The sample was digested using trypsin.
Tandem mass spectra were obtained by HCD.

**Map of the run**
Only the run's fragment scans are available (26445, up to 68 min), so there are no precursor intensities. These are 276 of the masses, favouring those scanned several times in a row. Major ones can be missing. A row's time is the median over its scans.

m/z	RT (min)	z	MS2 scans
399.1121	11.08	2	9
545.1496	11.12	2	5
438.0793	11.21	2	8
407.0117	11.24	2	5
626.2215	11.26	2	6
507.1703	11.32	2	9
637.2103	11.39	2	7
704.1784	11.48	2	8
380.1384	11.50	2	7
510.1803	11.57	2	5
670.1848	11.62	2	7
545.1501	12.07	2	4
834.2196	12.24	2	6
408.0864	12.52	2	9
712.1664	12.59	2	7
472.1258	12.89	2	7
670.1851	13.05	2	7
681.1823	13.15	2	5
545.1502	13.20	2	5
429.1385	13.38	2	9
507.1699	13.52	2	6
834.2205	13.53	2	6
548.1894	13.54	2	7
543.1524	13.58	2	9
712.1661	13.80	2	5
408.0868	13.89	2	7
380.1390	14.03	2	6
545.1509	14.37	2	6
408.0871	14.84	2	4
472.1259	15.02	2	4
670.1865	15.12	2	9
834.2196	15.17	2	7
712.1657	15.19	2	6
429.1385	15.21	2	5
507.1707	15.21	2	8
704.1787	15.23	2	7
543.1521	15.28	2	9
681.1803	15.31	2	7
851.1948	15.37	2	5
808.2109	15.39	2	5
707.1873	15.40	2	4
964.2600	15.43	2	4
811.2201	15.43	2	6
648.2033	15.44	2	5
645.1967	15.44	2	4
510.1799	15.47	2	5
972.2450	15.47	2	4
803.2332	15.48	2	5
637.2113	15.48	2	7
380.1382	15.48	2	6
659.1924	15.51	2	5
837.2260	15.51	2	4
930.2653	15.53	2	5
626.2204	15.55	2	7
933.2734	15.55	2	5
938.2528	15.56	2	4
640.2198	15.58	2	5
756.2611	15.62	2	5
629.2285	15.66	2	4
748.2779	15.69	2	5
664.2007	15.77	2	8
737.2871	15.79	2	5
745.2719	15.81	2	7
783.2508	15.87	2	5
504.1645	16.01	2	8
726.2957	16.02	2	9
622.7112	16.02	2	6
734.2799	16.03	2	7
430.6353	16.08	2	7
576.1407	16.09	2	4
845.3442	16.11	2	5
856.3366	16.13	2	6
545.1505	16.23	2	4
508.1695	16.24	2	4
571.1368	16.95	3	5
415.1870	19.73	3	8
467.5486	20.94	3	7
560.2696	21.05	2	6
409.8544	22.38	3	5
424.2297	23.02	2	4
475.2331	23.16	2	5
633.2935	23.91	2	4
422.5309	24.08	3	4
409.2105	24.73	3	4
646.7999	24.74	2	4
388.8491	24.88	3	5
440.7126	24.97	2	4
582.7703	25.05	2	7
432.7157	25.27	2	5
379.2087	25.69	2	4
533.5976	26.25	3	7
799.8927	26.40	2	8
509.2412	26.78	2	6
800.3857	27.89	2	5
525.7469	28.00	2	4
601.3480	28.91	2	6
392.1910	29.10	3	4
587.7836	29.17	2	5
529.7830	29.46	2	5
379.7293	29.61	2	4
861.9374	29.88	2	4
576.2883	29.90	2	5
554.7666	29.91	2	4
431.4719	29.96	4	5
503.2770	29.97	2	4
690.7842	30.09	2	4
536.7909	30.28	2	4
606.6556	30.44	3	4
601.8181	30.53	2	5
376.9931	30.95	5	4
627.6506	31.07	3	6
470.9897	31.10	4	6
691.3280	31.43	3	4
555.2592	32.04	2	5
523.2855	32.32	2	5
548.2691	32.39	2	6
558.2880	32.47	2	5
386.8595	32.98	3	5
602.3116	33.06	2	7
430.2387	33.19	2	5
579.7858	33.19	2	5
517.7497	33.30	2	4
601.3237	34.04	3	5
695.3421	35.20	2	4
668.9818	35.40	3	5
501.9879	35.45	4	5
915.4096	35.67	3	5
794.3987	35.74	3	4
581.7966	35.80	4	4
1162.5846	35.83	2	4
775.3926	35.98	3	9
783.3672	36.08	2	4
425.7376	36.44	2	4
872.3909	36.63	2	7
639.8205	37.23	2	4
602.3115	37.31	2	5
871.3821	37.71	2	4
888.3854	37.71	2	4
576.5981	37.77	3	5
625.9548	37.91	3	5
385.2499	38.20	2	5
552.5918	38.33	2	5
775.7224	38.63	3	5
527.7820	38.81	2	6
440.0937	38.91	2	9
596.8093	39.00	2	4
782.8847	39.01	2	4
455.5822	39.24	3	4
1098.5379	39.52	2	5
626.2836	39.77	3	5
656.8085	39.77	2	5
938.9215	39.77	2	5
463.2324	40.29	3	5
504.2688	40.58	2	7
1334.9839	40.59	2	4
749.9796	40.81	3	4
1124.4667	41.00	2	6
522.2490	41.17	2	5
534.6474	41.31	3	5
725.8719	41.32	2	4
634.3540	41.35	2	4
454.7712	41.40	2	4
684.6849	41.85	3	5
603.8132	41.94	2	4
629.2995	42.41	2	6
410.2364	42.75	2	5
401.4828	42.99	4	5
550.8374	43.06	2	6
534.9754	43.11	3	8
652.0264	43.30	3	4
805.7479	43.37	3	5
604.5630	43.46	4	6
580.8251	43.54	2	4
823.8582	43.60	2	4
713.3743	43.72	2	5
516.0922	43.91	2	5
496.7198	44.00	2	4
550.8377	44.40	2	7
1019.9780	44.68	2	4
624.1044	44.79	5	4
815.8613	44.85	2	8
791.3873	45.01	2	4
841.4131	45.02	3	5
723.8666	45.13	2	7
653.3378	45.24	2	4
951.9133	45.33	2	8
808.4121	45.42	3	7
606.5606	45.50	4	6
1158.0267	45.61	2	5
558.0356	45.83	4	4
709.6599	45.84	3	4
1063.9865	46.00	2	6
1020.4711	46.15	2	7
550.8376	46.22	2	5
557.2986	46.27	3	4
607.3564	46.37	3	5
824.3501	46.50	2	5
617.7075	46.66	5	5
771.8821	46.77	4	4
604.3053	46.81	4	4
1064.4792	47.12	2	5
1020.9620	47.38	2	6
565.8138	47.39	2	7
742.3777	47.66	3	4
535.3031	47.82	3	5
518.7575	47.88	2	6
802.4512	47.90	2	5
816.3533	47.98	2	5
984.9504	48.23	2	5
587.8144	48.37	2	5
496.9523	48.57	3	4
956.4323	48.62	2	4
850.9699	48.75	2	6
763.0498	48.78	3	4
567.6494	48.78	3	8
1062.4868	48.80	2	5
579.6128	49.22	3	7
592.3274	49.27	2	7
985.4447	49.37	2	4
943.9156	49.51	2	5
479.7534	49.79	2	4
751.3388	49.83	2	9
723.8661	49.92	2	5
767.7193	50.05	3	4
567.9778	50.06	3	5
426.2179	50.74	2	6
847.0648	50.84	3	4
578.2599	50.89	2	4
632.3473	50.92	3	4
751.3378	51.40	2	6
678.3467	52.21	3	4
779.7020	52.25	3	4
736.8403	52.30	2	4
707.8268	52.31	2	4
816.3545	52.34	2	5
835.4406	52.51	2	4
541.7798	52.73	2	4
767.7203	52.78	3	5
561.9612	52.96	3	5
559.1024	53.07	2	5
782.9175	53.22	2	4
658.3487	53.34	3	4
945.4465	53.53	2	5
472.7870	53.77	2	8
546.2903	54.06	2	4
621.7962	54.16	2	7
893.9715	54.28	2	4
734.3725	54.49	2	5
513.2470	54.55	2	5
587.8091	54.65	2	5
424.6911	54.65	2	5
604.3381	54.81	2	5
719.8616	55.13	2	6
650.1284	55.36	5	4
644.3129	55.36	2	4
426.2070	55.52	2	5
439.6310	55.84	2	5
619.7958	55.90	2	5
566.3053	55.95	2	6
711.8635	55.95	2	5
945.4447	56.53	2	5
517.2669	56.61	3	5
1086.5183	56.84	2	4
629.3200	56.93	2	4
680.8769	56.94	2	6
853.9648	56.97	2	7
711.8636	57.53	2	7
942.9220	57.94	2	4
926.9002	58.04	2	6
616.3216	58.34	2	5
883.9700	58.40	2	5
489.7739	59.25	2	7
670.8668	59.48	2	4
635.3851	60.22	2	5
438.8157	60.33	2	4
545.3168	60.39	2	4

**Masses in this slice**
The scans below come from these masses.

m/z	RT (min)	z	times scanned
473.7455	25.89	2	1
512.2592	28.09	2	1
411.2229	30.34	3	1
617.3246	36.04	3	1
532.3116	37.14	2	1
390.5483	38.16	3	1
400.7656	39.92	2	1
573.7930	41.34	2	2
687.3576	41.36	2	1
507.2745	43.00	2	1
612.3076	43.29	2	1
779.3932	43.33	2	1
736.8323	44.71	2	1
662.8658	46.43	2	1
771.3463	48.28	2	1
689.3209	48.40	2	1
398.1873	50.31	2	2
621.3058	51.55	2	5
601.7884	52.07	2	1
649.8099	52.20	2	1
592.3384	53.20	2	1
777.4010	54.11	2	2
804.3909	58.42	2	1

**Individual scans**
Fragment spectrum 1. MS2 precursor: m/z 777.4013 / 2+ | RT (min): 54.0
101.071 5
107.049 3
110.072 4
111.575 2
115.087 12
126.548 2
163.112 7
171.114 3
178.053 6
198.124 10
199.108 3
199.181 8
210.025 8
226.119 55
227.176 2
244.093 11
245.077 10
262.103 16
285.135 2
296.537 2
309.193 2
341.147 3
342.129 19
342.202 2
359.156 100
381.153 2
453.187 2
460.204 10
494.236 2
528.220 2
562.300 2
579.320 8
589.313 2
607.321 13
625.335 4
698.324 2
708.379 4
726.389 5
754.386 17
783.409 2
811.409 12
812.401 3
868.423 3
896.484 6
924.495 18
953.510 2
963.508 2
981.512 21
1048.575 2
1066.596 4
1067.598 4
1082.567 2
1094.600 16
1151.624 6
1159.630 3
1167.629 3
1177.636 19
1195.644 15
Matched peaks: 359.16 -> y3, 226.12 -> internal-PQ, 981.51 -> b9, 1177.64 -> b11-H2O, 342.13 -> y3-NH3, 924.50 -> b8, 754.39 -> b6, 1094.60 -> b10, 262.10 -> y2, 1195.64 -> b11, 607.32 -> b5, 811.41 -> b7, 244.09 -> y2-H2O, 198.12 -> internal-PQ-CO, 460.20 -> y4, 245.08 -> y2-NH3, 199.18 -> a2, 726.39 -> a6, 101.07 -> imm(Q), 110.07 -> imm(H), 341.15 -> y3-H2O, 171.11 -> internal-GL, 199.11 -> internal-TP, 783.41 -> a7, 963.51 -> b9-H2O, 589.31 -> b5-H2O, 528.22 -> internal-DQHF, 342.20 -> b3, 494.24 -> internal-LDQH, 381.15 -> internal-DQH, 285.14 -> internal-HF, 227.18 -> b2
Peptide matches:
* LLDQHFGLGLTPQD - 0.99

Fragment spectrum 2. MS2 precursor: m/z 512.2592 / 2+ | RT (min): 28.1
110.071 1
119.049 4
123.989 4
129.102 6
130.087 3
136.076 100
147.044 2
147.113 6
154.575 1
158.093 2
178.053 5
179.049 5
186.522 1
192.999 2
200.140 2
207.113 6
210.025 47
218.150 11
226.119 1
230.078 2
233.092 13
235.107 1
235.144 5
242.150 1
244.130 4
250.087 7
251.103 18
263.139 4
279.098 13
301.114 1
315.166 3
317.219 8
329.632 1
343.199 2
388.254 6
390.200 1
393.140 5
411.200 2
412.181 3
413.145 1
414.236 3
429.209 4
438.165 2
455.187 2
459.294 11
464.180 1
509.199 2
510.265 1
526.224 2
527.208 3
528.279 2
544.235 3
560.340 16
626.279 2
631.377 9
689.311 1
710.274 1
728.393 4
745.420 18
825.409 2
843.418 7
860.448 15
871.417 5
Matched peaks: 136.08 -> imm(Y), 745.42 -> y8, 251.10 -> a2, 560.34 -> y6, 860.45 -> y9, 279.10 -> b2, 459.29 -> y5, 218.15 -> y2, 631.38 -> y7, 317.22 -> y3, 843.42 -> y9-NH3, 129.10 -> y1-H2O, 388.25 -> y4, 147.11 -> y1, 393.14 -> b3, 244.13 -> internal-ATA, 728.39 -> y8-NH3, 315.17 -> internal-ATAA, 130.09 -> y1-NH3, 200.14 -> y2-H2O, 230.08 -> internal-DN, 343.20 -> internal-TAAV, 242.15 -> internal-AAV, 226.12 -> internal-ATA-H2O, 301.11 -> internal-DNA, 464.18 -> b4
Peptide matches:
* YDNATAAVAK - 0.99

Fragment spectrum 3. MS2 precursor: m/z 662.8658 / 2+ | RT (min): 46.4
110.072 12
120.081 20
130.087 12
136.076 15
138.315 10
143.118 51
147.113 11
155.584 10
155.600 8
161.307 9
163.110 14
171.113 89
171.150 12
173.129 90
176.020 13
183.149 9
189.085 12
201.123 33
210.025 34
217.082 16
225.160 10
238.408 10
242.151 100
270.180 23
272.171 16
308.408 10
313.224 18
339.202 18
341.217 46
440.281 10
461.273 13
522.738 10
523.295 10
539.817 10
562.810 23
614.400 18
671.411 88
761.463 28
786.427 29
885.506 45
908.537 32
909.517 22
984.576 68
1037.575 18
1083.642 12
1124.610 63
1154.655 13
Matched peaks: 173.13 -> a2, 1124.61 -> y9, 201.12 -> b2, 908.54 -> y7, 761.46 -> y6, 562.81 -> y9++, 120.08 -> imm(F), 614.40 -> y5, 1037.58 -> y8, 130.09 -> y1-NH3, 147.11 -> y1
Peptide matches:
* SLSEFFTRPLK - 0.99

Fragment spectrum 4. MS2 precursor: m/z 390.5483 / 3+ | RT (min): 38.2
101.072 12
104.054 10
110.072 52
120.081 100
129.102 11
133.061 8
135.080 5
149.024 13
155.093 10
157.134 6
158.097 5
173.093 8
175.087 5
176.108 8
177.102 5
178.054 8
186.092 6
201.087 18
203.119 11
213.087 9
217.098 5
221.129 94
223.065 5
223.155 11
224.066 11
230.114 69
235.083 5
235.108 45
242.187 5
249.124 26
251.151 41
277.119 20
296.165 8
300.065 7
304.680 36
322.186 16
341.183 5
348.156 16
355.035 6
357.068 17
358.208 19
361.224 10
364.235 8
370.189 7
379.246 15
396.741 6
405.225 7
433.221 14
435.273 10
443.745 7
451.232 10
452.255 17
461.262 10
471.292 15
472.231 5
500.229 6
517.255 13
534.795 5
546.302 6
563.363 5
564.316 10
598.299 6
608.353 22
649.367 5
Matched peaks: 120.08 -> imm(F), 221.13 -> a2, 230.11 -> y2, 110.07 -> imm(H), 251.15 -> internal-LH, 304.68 -> y5++, 249.12 -> b2, 608.35 -> y5, 277.12 -> internal-FE, 358.21 -> y3, 201.09 -> internal-EA, 452.26 -> y8-H2O++, 348.16 -> internal-FEA, 322.19 -> internal-ALH, 471.29 -> y4, 379.25 -> internal-HLK, 223.16 -> internal-LH-CO, 361.22 -> y6++, 461.26 -> y8++, 435.27 -> internal-ALHL, 451.23 -> internal-EALH, 213.09 -> y2-NH3, 133.06 -> y1, 173.09 -> internal-EA-CO, 364.24 -> internal-LHL, 296.17 -> y5-NH3++, 396.74 -> y7++, 242.19 -> internal-LK, 534.80 -> y9++, 341.18 -> y3-NH3
Peptide matches:
* TFEALHLKPN - 0.99

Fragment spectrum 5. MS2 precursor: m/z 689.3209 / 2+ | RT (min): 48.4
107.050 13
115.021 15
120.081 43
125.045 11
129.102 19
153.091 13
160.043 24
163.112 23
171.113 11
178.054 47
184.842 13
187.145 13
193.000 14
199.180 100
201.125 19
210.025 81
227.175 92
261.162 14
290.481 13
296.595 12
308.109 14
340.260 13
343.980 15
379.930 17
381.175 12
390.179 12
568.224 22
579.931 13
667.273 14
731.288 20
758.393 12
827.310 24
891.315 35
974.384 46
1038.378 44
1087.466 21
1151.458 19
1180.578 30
Matched peaks: 199.18 -> a2, 227.18 -> b2, 974.38 -> y7-CH4SO, 1038.38 -> y7, 120.08 -> imm(F), 891.32 -> y6, 568.22 -> y4, 1087.47 -> y8-CH4SO, 731.29 -> y5, 129.10 -> y1-H2O, 1151.46 -> y8, 340.26 -> b3, 390.18 -> y3-CH4SO
Peptide matches:
* ILIFC[Carbamidomethyl]YNM[Oxidation]C[Carbamidomethyl]K - 0.99

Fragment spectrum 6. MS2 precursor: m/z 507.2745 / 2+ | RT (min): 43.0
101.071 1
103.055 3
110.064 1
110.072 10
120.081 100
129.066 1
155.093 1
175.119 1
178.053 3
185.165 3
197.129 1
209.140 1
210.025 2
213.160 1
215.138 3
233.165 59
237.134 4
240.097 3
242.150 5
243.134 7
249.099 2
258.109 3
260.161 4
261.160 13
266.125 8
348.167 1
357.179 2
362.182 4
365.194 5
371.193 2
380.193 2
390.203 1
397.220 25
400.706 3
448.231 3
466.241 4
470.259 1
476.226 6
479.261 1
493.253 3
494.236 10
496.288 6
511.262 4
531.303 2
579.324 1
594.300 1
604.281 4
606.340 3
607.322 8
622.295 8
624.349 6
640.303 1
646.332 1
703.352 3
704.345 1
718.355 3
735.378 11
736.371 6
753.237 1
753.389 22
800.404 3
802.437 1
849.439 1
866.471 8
Matched peaks: 120.08 -> imm(F), 233.17 -> a2, 397.22 -> y3, 753.39 -> y6, 261.16 -> b2, 735.38 -> y6-H2O, 494.24 -> internal-EQVH, 110.07 -> imm(H), 266.13 -> internal-HQ, 866.47 -> y7, 607.32 -> y5-NH3, 243.13 -> y2-NH3, 736.37 -> b6-H2O, 496.29 -> y4, 624.35 -> y5, 365.19 -> internal-QVH, 242.15 -> y2-H2O, 260.16 -> y2, 237.13 -> internal-VH, 493.25 -> internal-QVHQ, 240.10 -> internal-EQ-H2O, 258.11 -> internal-EQ, 371.19 -> internal-LEQ, 357.18 -> internal-EQV, 380.19 -> y3-NH3, 101.07 -> imm(Q), 470.26 -> internal-LEQV, 209.14 -> internal-VH-CO, 479.26 -> y4-NH3, 390.20 -> b3
Peptide matches:
* FLEQVHQL - 0.99

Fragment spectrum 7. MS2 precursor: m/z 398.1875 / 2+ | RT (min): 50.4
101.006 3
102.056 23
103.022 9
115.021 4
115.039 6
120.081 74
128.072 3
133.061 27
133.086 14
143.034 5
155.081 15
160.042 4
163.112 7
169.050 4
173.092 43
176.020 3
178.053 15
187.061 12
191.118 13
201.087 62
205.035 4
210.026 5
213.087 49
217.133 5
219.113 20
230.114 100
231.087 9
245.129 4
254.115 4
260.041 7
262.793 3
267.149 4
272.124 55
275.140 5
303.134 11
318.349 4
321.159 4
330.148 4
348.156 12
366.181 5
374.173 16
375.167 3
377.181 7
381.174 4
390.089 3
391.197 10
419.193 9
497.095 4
Matched peaks: 230.11 -> y2, 120.08 -> imm(F), 201.09 -> b2, 272.12 -> b3, 213.09 -> y2-NH3, 173.09 -> a2, 133.06 -> y1, 102.06 -> imm(E), 219.11 -> internal-AF, 191.12 -> internal-AF-CO, 348.16 -> internal-EAF, 391.20 -> a4, 419.19 -> b4, 377.18 -> y3, 366.18 -> internal-AFF, 217.13 -> internal-FP-CO, 330.15 -> internal-EAF-H2O, 245.13 -> internal-FP, 254.12 -> b3-H2O
Peptide matches:
* AEAFFPN - 0.95

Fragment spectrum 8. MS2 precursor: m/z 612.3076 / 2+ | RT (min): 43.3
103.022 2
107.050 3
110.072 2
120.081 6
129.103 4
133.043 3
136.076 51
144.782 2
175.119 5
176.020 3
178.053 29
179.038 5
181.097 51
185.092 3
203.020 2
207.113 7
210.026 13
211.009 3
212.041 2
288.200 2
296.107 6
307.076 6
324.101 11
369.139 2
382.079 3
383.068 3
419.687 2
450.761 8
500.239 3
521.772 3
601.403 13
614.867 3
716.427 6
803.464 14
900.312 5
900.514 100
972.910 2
Matched peaks: 900.51 -> y8, 136.08 -> imm(Y), 803.46 -> y7, 601.40 -> y5, 324.10 -> b2, 450.76 -> y8++, 716.43 -> y6, 296.11 -> a2, 175.12 -> y1, 185.09 -> internal-PS, 500.24 -> internal-PSDSI, 521.77 -> y9-H2O++, 133.04 -> imm(C(cam)), 288.20 -> y2
Peptide matches:
* YC[Carbamidomethyl]PSDSIILR - 0.99

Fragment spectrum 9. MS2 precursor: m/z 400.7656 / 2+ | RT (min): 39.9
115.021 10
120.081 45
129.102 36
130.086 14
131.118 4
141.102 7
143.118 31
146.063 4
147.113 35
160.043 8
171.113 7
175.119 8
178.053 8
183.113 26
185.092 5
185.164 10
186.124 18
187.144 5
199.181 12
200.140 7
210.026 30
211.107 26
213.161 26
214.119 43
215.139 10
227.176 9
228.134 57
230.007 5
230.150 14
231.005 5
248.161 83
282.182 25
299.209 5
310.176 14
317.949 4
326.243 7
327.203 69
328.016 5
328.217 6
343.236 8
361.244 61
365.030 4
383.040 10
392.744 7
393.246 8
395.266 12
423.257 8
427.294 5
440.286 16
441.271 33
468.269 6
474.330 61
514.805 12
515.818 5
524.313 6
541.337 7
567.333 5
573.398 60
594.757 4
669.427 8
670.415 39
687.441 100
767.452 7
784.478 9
Matched peaks: 687.44 -> y6, 248.16 -> y2, 327.20 -> b3, 361.24 -> y3, 474.33 -> y4, 573.40 -> y5, 228.13 -> b2, 214.12 -> internal-NV, 670.42 -> y6-NH3, 129.10 -> y1-H2O, 147.11 -> y1, 213.16 -> internal-VL, 211.11 -> b2-NH3, 186.12 -> internal-NV-CO, 440.29 -> b4, 130.09 -> y1-NH3, 310.18 -> b3-NH3, 230.15 -> y2-H2O, 199.18 -> internal-LL-CO, 185.16 -> internal-VL-CO, 215.14 -> internal-LT, 227.18 -> internal-LL, 343.24 -> y3-H2O, 423.26 -> b4-NH3, 669.43 -> y6-H2O, 200.14 -> a2, 326.24 -> internal-VLL, 299.21 -> a3, 427.29 -> internal-VLLT, 187.14 -> internal-LT-CO
Peptide matches:
* INVLLTK - 0.95

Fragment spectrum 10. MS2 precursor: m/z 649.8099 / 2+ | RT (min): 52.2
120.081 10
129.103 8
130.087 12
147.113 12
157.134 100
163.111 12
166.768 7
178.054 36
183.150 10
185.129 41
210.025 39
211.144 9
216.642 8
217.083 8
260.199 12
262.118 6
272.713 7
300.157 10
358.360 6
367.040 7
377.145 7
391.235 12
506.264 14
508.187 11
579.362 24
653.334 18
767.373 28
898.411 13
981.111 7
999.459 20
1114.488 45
Matched peaks: 157.13 -> a2, 1114.49 -> y9, 185.13 -> b2, 767.37 -> y6, 999.46 -> y8, 653.33 -> y5, 506.26 -> y4, 898.41 -> y7, 391.24 -> y3, 260.20 -> y2, 147.11 -> y1, 130.09 -> y1-NH3, 508.19 -> internal-MNFD, 300.16 -> b3, 120.08 -> imm(F), 129.10 -> y1-H2O, 217.08 -> internal-DT, 377.15 -> internal-NFD, 262.12 -> internal-NF
Peptide matches:
* ALDTMNFDMIK - 0.99

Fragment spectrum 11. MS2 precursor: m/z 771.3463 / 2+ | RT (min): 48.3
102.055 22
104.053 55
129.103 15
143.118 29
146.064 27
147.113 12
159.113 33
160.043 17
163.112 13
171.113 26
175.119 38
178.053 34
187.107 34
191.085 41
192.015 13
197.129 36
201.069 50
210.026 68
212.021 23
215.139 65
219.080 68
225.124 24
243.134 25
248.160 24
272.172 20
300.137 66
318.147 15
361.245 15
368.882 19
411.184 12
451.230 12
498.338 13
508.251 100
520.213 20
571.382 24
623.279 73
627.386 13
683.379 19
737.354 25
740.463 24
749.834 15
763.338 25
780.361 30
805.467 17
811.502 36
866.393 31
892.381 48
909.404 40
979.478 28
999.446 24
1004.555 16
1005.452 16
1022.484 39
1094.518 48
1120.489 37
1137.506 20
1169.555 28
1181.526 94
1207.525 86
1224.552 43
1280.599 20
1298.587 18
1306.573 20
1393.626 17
Matched peaks: 508.25 -> y4, 1207.53 -> y10-NH3, 623.28 -> y5, 219.08 -> b2, 300.14 -> b3-H2O, 215.14 -> internal-LE-CO, 104.05 -> imm(M), 201.07 -> b2-H2O, 892.38 -> y7-NH3, 1224.55 -> y10, 191.09 -> a2, 909.40 -> y7, 1022.48 -> y8, 175.12 -> y1, 1120.49 -> y9-NH3, 187.11 -> internal-SV, 159.11 -> internal-SV-CO, 780.36 -> y6, 763.34 -> y6-NH3, 243.13 -> internal-LE, 225.12 -> internal-LE-H2O, 102.06 -> imm(E), 1137.51 -> y9, 1306.57 -> y11-NH3, 520.21 -> b5, 1393.63 -> y12-NH3, 1005.45 -> y8-NH3, 318.15 -> b3, 451.23 -> y3
Peptide matches:
* MSVSDLER[Deamidated]DGFER - 0.90

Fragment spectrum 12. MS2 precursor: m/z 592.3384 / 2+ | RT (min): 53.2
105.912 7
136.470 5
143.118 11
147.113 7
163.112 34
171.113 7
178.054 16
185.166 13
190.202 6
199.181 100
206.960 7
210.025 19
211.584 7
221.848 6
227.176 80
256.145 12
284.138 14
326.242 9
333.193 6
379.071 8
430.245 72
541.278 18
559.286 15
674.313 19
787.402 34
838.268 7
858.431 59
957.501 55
Matched peaks: 199.18 -> a2, 227.18 -> b2, 430.25 -> y3, 858.43 -> y7, 957.50 -> y8, 787.40 -> y6, 674.31 -> y5, 541.28 -> y4-H2O, 559.29 -> y4, 284.14 -> internal-PW, 256.15 -> internal-PW-CO, 143.12 -> internal-VA-CO, 326.24 -> b3, 147.11 -> y1, 171.11 -> internal-VA, 333.19 -> y2
Peptide matches:
* LLVAIDEPWK - 0.99

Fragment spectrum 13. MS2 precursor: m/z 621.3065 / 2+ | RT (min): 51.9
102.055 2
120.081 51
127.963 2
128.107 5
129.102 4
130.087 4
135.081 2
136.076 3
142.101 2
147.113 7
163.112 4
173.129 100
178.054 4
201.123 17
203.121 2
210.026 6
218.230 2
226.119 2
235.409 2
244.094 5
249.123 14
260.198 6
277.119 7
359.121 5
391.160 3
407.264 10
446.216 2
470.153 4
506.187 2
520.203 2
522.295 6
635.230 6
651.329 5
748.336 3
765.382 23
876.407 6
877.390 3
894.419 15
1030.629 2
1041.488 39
Matched peaks: 173.13 -> a2, 120.08 -> imm(F), 1041.49 -> y8, 765.38 -> y6, 201.12 -> b2, 894.42 -> y7, 249.12 -> internal-FE-CO, 407.26 -> y3, 277.12 -> internal-FE, 147.11 -> y1, 522.30 -> y4, 260.20 -> y2, 876.41 -> y7-H2O, 244.09 -> internal-EN, 651.33 -> y5, 359.12 -> internal-NED, 129.10 -> y1-H2O, 130.09 -> y1-NH3, 391.16 -> internal-FEN, 877.39 -> y7-NH3, 102.06 -> imm(E), 506.19 -> internal-NEDF, 520.20 -> internal-FENE
Peptide matches:
* SIFENEDFLK - 0.99

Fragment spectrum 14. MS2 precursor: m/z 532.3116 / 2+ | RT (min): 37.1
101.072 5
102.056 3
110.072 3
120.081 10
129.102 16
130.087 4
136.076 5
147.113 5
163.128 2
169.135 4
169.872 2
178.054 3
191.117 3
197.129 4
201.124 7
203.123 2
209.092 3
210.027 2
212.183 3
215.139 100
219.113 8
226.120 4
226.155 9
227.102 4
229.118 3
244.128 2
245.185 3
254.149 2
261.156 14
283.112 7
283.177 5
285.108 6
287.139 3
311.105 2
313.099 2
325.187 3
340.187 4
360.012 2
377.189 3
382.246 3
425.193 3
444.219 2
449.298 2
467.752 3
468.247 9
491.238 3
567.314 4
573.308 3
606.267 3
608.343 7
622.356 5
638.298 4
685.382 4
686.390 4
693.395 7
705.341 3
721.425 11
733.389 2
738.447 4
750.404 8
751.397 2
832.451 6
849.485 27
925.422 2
Matched peaks: 215.14 -> y2, 849.49 -> b8, 129.10 -> a2, 721.43 -> b7, 226.16 -> a3, 468.25 -> internal-PELQ, 693.40 -> internal-PKPELQ, 608.34 -> b6, 832.45 -> b8-NH3, 283.18 -> internal-GPK, 101.07 -> imm(Q), 340.19 -> internal-PEL, 197.13 -> y2-H2O, 567.31 -> y5-H2O, 227.10 -> internal-PE, 226.12 -> internal-QP, 382.25 -> b4, 209.09 -> internal-PE-H2O, 102.06 -> imm(E), 325.19 -> y3-H2O, 254.15 -> b3
Peptide matches:
* VGPKPELQPV - 0.70

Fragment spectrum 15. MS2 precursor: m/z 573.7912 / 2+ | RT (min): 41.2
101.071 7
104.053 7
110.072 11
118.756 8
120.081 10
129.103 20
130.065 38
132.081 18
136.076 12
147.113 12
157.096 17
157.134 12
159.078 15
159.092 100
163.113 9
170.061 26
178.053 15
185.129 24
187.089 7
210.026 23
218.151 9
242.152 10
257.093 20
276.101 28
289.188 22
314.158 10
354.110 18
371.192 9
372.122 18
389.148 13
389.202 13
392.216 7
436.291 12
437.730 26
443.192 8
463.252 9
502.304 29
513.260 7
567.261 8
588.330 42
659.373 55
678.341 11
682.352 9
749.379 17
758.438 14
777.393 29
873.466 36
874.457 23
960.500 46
Matched peaks: 159.09 -> imm(W), 659.37 -> y7, 960.50 -> y10, 588.33 -> y6, 873.47 -> y9, 289.19 -> y3, 129.10 -> y1-H2O, 758.44 -> y8, 389.15 -> b3, 147.11 -> y1, 242.15 -> internal-AGL, 371.19 -> internal-AGLE, 218.15 -> y2
Peptide matches:
* WSDVAGLEAAK - 0.99

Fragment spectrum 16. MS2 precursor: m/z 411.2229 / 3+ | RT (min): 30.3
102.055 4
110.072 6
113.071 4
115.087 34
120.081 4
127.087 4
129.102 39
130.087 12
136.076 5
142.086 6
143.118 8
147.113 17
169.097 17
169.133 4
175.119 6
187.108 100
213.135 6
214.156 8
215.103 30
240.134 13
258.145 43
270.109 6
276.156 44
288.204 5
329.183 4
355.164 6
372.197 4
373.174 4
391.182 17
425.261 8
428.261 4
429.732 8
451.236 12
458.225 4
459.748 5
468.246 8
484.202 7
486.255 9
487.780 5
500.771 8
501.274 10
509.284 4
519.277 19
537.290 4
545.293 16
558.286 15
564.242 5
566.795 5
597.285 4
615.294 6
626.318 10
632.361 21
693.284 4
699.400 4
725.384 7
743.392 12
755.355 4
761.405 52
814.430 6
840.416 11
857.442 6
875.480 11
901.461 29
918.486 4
Matched peaks: 187.11 -> a2, 761.41 -> y6, 276.16 -> y2, 258.15 -> y2-H2O, 129.10 -> y1-H2O, 215.10 -> b2, 901.46 -> y7-NH3, 632.36 -> y5, 519.28 -> y4, 391.18 -> y3, 147.11 -> y1, 558.29 -> y9-NH3++, 130.09 -> y1-NH3, 451.24 -> y7-NH3++, 743.39 -> y6-H2O, 486.26 -> internal-EIKD, 500.77 -> y8-NH3++, 459.75 -> y7++, 566.80 -> y9++, 102.06 -> imm(E), 373.17 -> y3-H2O, 918.49 -> y7, 372.20 -> y6-H2O++, 509.28 -> y8++
Peptide matches:
* VDVR[Deamidated]EIKDEK - 0.90

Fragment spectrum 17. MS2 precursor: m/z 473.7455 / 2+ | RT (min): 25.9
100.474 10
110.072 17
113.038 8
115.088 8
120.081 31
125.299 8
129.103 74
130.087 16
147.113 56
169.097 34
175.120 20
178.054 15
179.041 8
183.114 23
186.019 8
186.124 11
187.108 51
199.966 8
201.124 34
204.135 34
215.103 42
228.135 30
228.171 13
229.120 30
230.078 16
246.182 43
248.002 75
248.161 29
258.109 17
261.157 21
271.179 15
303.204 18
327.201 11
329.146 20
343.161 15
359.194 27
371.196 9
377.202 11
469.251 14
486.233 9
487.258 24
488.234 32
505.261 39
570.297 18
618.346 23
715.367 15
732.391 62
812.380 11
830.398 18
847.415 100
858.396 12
Matched peaks: 847.42 -> y7, 129.10 -> y1-H2O, 732.39 -> y6, 147.11 -> y1, 187.11 -> a2, 215.10 -> b2, 505.26 -> y4, 488.23 -> y4-NH3, 228.14 -> internal-NI, 248.16 -> y2, 359.19 -> y3-H2O, 487.26 -> y4-H2O, 618.35 -> y5, 329.15 -> b3, 830.40 -> y7-NH3, 258.11 -> internal-QE, 230.08 -> internal-DN, 130.09 -> y1-NH3, 715.37 -> y6-NH3, 343.16 -> internal-DNI, 377.20 -> y3, 371.20 -> internal-IQE
Peptide matches:
* VDNIQETK - 0.99

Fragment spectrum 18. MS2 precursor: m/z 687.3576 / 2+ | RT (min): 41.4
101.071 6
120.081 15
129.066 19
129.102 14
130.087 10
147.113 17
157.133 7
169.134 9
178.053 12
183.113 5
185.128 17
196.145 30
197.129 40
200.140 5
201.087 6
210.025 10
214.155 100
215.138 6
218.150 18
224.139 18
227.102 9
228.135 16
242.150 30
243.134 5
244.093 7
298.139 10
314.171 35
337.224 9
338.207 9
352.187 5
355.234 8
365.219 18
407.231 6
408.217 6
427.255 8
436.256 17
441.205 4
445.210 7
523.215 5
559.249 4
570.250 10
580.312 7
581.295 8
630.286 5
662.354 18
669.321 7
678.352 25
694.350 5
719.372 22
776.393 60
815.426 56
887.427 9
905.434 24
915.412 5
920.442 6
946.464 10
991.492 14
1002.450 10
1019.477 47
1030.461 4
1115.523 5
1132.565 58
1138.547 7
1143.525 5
Matched peaks: 214.16 -> a2, 776.39 -> y8, 1132.57 -> y11, 1019.48 -> y10, 242.15 -> b2, 678.35 -> prec-H2O++, 905.43 -> y9, 719.37 -> y7, 662.35 -> y6, 224.14 -> b2-H2O, 365.22 -> y3, 218.15 -> y2, 147.11 -> y1, 436.26 -> y4, 228.14 -> internal-LN, 120.08 -> imm(F), 129.10 -> y1-H2O, 991.49 -> b10-H2O, 1002.45 -> y10-NH3, 130.09 -> y1-NH3, 298.14 -> internal-PEA, 338.21 -> b3-NH3, 337.22 -> b3-H2O, 227.10 -> internal-PE, 887.43 -> y9-H2O, 355.23 -> b3, 581.30 -> b5-NH3, 445.21 -> internal-PEAF, 580.31 -> b5-H2O, 244.09 -> internal-NE, 1138.55 -> b11-H2O, 101.07 -> a1, 920.44 -> b9-H2O, 201.09 -> internal-EA, 200.14 -> y2-H2O, 694.35 -> b7-H2O
Peptide matches:
* QILNEGGPEAFAK - 0.99

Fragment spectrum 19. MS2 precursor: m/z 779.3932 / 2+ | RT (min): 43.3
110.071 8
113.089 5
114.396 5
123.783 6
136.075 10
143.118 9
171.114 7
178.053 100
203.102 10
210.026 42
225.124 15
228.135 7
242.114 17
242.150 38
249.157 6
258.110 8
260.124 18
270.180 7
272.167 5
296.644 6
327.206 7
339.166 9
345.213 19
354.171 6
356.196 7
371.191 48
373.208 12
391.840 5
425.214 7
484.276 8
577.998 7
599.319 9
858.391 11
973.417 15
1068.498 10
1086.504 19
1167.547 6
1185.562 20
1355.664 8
Matched peaks: 1185.56 -> y12, 1086.50 -> y11, 345.21 -> a4, 260.12 -> b3, 242.11 -> b3-H2O, 973.42 -> y10, 373.21 -> b4, 858.39 -> y9, 203.10 -> b2, 1068.50 -> y11-H2O, 599.32 -> y6, 110.07 -> imm(H), 1355.66 -> y14, 356.20 -> y3, 270.18 -> internal-GIV, 425.21 -> y4-H2O, 1167.55 -> y12-H2O
Peptide matches:
* TTGIVLDSGDGVSHTV - 0.99

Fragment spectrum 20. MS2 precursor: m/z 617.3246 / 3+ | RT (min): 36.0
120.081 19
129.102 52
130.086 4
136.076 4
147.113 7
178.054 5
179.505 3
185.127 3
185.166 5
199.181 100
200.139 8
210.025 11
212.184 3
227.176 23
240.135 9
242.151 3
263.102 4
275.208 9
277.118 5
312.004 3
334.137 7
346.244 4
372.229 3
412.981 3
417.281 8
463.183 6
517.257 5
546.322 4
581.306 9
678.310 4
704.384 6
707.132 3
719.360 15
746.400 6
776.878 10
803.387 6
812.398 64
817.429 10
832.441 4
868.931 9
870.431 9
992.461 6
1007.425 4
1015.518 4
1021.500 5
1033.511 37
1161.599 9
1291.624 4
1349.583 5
Matched peaks: 199.18 -> a2, 812.40 -> y15++, 129.10 -> y1-H2O, 1033.51 -> b9, 227.18 -> b2, 120.08 -> imm(F), 719.36 -> y13++, 776.88 -> y14++, 817.43 -> y8, 868.93 -> y16++, 275.21 -> y2, 581.31 -> y11++, 1161.60 -> y11, 417.28 -> y4, 200.14 -> internal-AK, 147.11 -> y1, 334.14 -> internal-ADF, 463.18 -> internal-ADFE, 746.40 -> y7, 803.39 -> y15-H2O++, 517.26 -> b9++, 277.12 -> internal-FE, 130.09 -> y1-NH3, 1015.52 -> b9-H2O, 546.32 -> y5, 263.10 -> internal-DF, 346.24 -> y3, 185.13 -> internal-IA
Peptide matches:
* LIADFEKSEAEAEAAKK - 0.99

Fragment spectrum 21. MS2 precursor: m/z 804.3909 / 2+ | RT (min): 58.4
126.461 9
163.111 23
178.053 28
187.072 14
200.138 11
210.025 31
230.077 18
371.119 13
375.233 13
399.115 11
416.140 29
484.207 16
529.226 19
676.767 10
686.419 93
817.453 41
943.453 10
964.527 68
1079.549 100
Matched peaks: 1079.55 -> y9, 686.42 -> y6, 964.53 -> y8, 817.45 -> y7, 416.14 -> b4, 529.23 -> b5, 230.08 -> internal-DN, 187.07 -> b2, 375.23 -> y3, 399.12 -> b4-NH3
Peptide matches:
* ADDNIDFMPTILSR - 0.80
* GEDNIDFMPTILSR - 0.20

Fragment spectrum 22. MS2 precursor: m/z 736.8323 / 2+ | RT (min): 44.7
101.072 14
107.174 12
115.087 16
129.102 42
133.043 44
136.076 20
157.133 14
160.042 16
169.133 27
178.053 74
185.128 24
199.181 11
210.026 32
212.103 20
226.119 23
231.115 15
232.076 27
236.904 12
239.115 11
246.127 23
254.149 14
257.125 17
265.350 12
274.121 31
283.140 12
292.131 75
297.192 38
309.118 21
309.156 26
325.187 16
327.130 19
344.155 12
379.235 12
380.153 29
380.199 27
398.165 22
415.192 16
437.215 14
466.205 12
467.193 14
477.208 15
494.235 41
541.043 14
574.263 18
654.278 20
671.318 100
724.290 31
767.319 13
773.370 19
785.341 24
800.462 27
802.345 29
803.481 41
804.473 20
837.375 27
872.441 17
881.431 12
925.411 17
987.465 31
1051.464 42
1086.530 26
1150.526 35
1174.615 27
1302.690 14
Matched peaks: 671.32 -> y6, 292.13 -> y2, 133.04 -> imm(C(cam)), 274.12 -> y2-H2O, 802.35 -> b8, 309.16 -> internal-PPN, 398.17 -> b4-NH3, 212.10 -> internal-GGP, 327.13 -> b3-NH3, 574.26 -> y5, 257.13 -> b2, 325.19 -> internal-IGGP, 415.19 -> b4, 477.21 -> y4, 101.07 -> a1, 283.14 -> internal-PNA, 344.16 -> b3, 239.12 -> b2-H2O
Peptide matches:
* QQSAC[Carbamidomethyl]IGGPPNAC[Carbamidomethyl]L - 0.99

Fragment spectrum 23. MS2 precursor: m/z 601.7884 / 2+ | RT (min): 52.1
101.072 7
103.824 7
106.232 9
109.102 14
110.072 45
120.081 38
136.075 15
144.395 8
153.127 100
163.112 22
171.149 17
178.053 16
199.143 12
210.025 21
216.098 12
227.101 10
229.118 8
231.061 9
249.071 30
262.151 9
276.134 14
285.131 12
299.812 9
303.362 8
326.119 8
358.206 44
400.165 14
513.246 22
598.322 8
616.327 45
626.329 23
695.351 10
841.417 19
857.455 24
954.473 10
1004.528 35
Matched peaks: 110.07 -> imm(H), 120.08 -> imm(F), 249.07 -> y2, 626.33 -> b5, 513.25 -> b4, 841.42 -> b7, 400.17 -> b3, 285.13 -> b2, 695.35 -> b6-H2O, 231.06 -> y2-H2O, 101.07 -> imm(Q)
Peptide matches:
* FHDLLSQLDD - 0.99

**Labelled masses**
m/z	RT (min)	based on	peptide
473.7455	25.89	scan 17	VDNIQETK
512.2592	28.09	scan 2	YDNATAAVAK
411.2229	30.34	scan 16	VDVR[Deamidated]EIKDEK
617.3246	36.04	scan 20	LIADFEKSEAEAEAAKK
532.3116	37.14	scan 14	VGPKPELQPV (uncertain)
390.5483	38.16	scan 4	TFEALHLKPN
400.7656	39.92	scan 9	INVLLTK
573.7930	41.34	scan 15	WSDVAGLEAAK
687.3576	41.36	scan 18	QILNEGGPEAFAK
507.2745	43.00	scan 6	FLEQVHQL
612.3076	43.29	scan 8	YC[Carbamidomethyl]PSDSIILR
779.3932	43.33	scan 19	TTGIVLDSGDGVSHTV
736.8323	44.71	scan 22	QQSAC[Carbamidomethyl]IGGPPNAC[Carbamidomethyl]L
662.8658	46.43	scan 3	SLSEFFTRPLK
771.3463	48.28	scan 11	MSVSDLER[Deamidated]DGFER
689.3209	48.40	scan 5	ILIFC[Carbamidomethyl]YNM[Oxidation]C[Carbamidomethyl]K
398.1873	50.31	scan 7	AEAFFPN
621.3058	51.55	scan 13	SIFENEDFLK
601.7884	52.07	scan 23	FHDLLSQLDD
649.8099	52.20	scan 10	ALDTMNFDMIK
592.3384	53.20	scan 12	LLVAIDEPWK
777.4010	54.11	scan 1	LLDQHFGLGLTPQD
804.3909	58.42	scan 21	ADDNIDFMPTILSR (uncertain)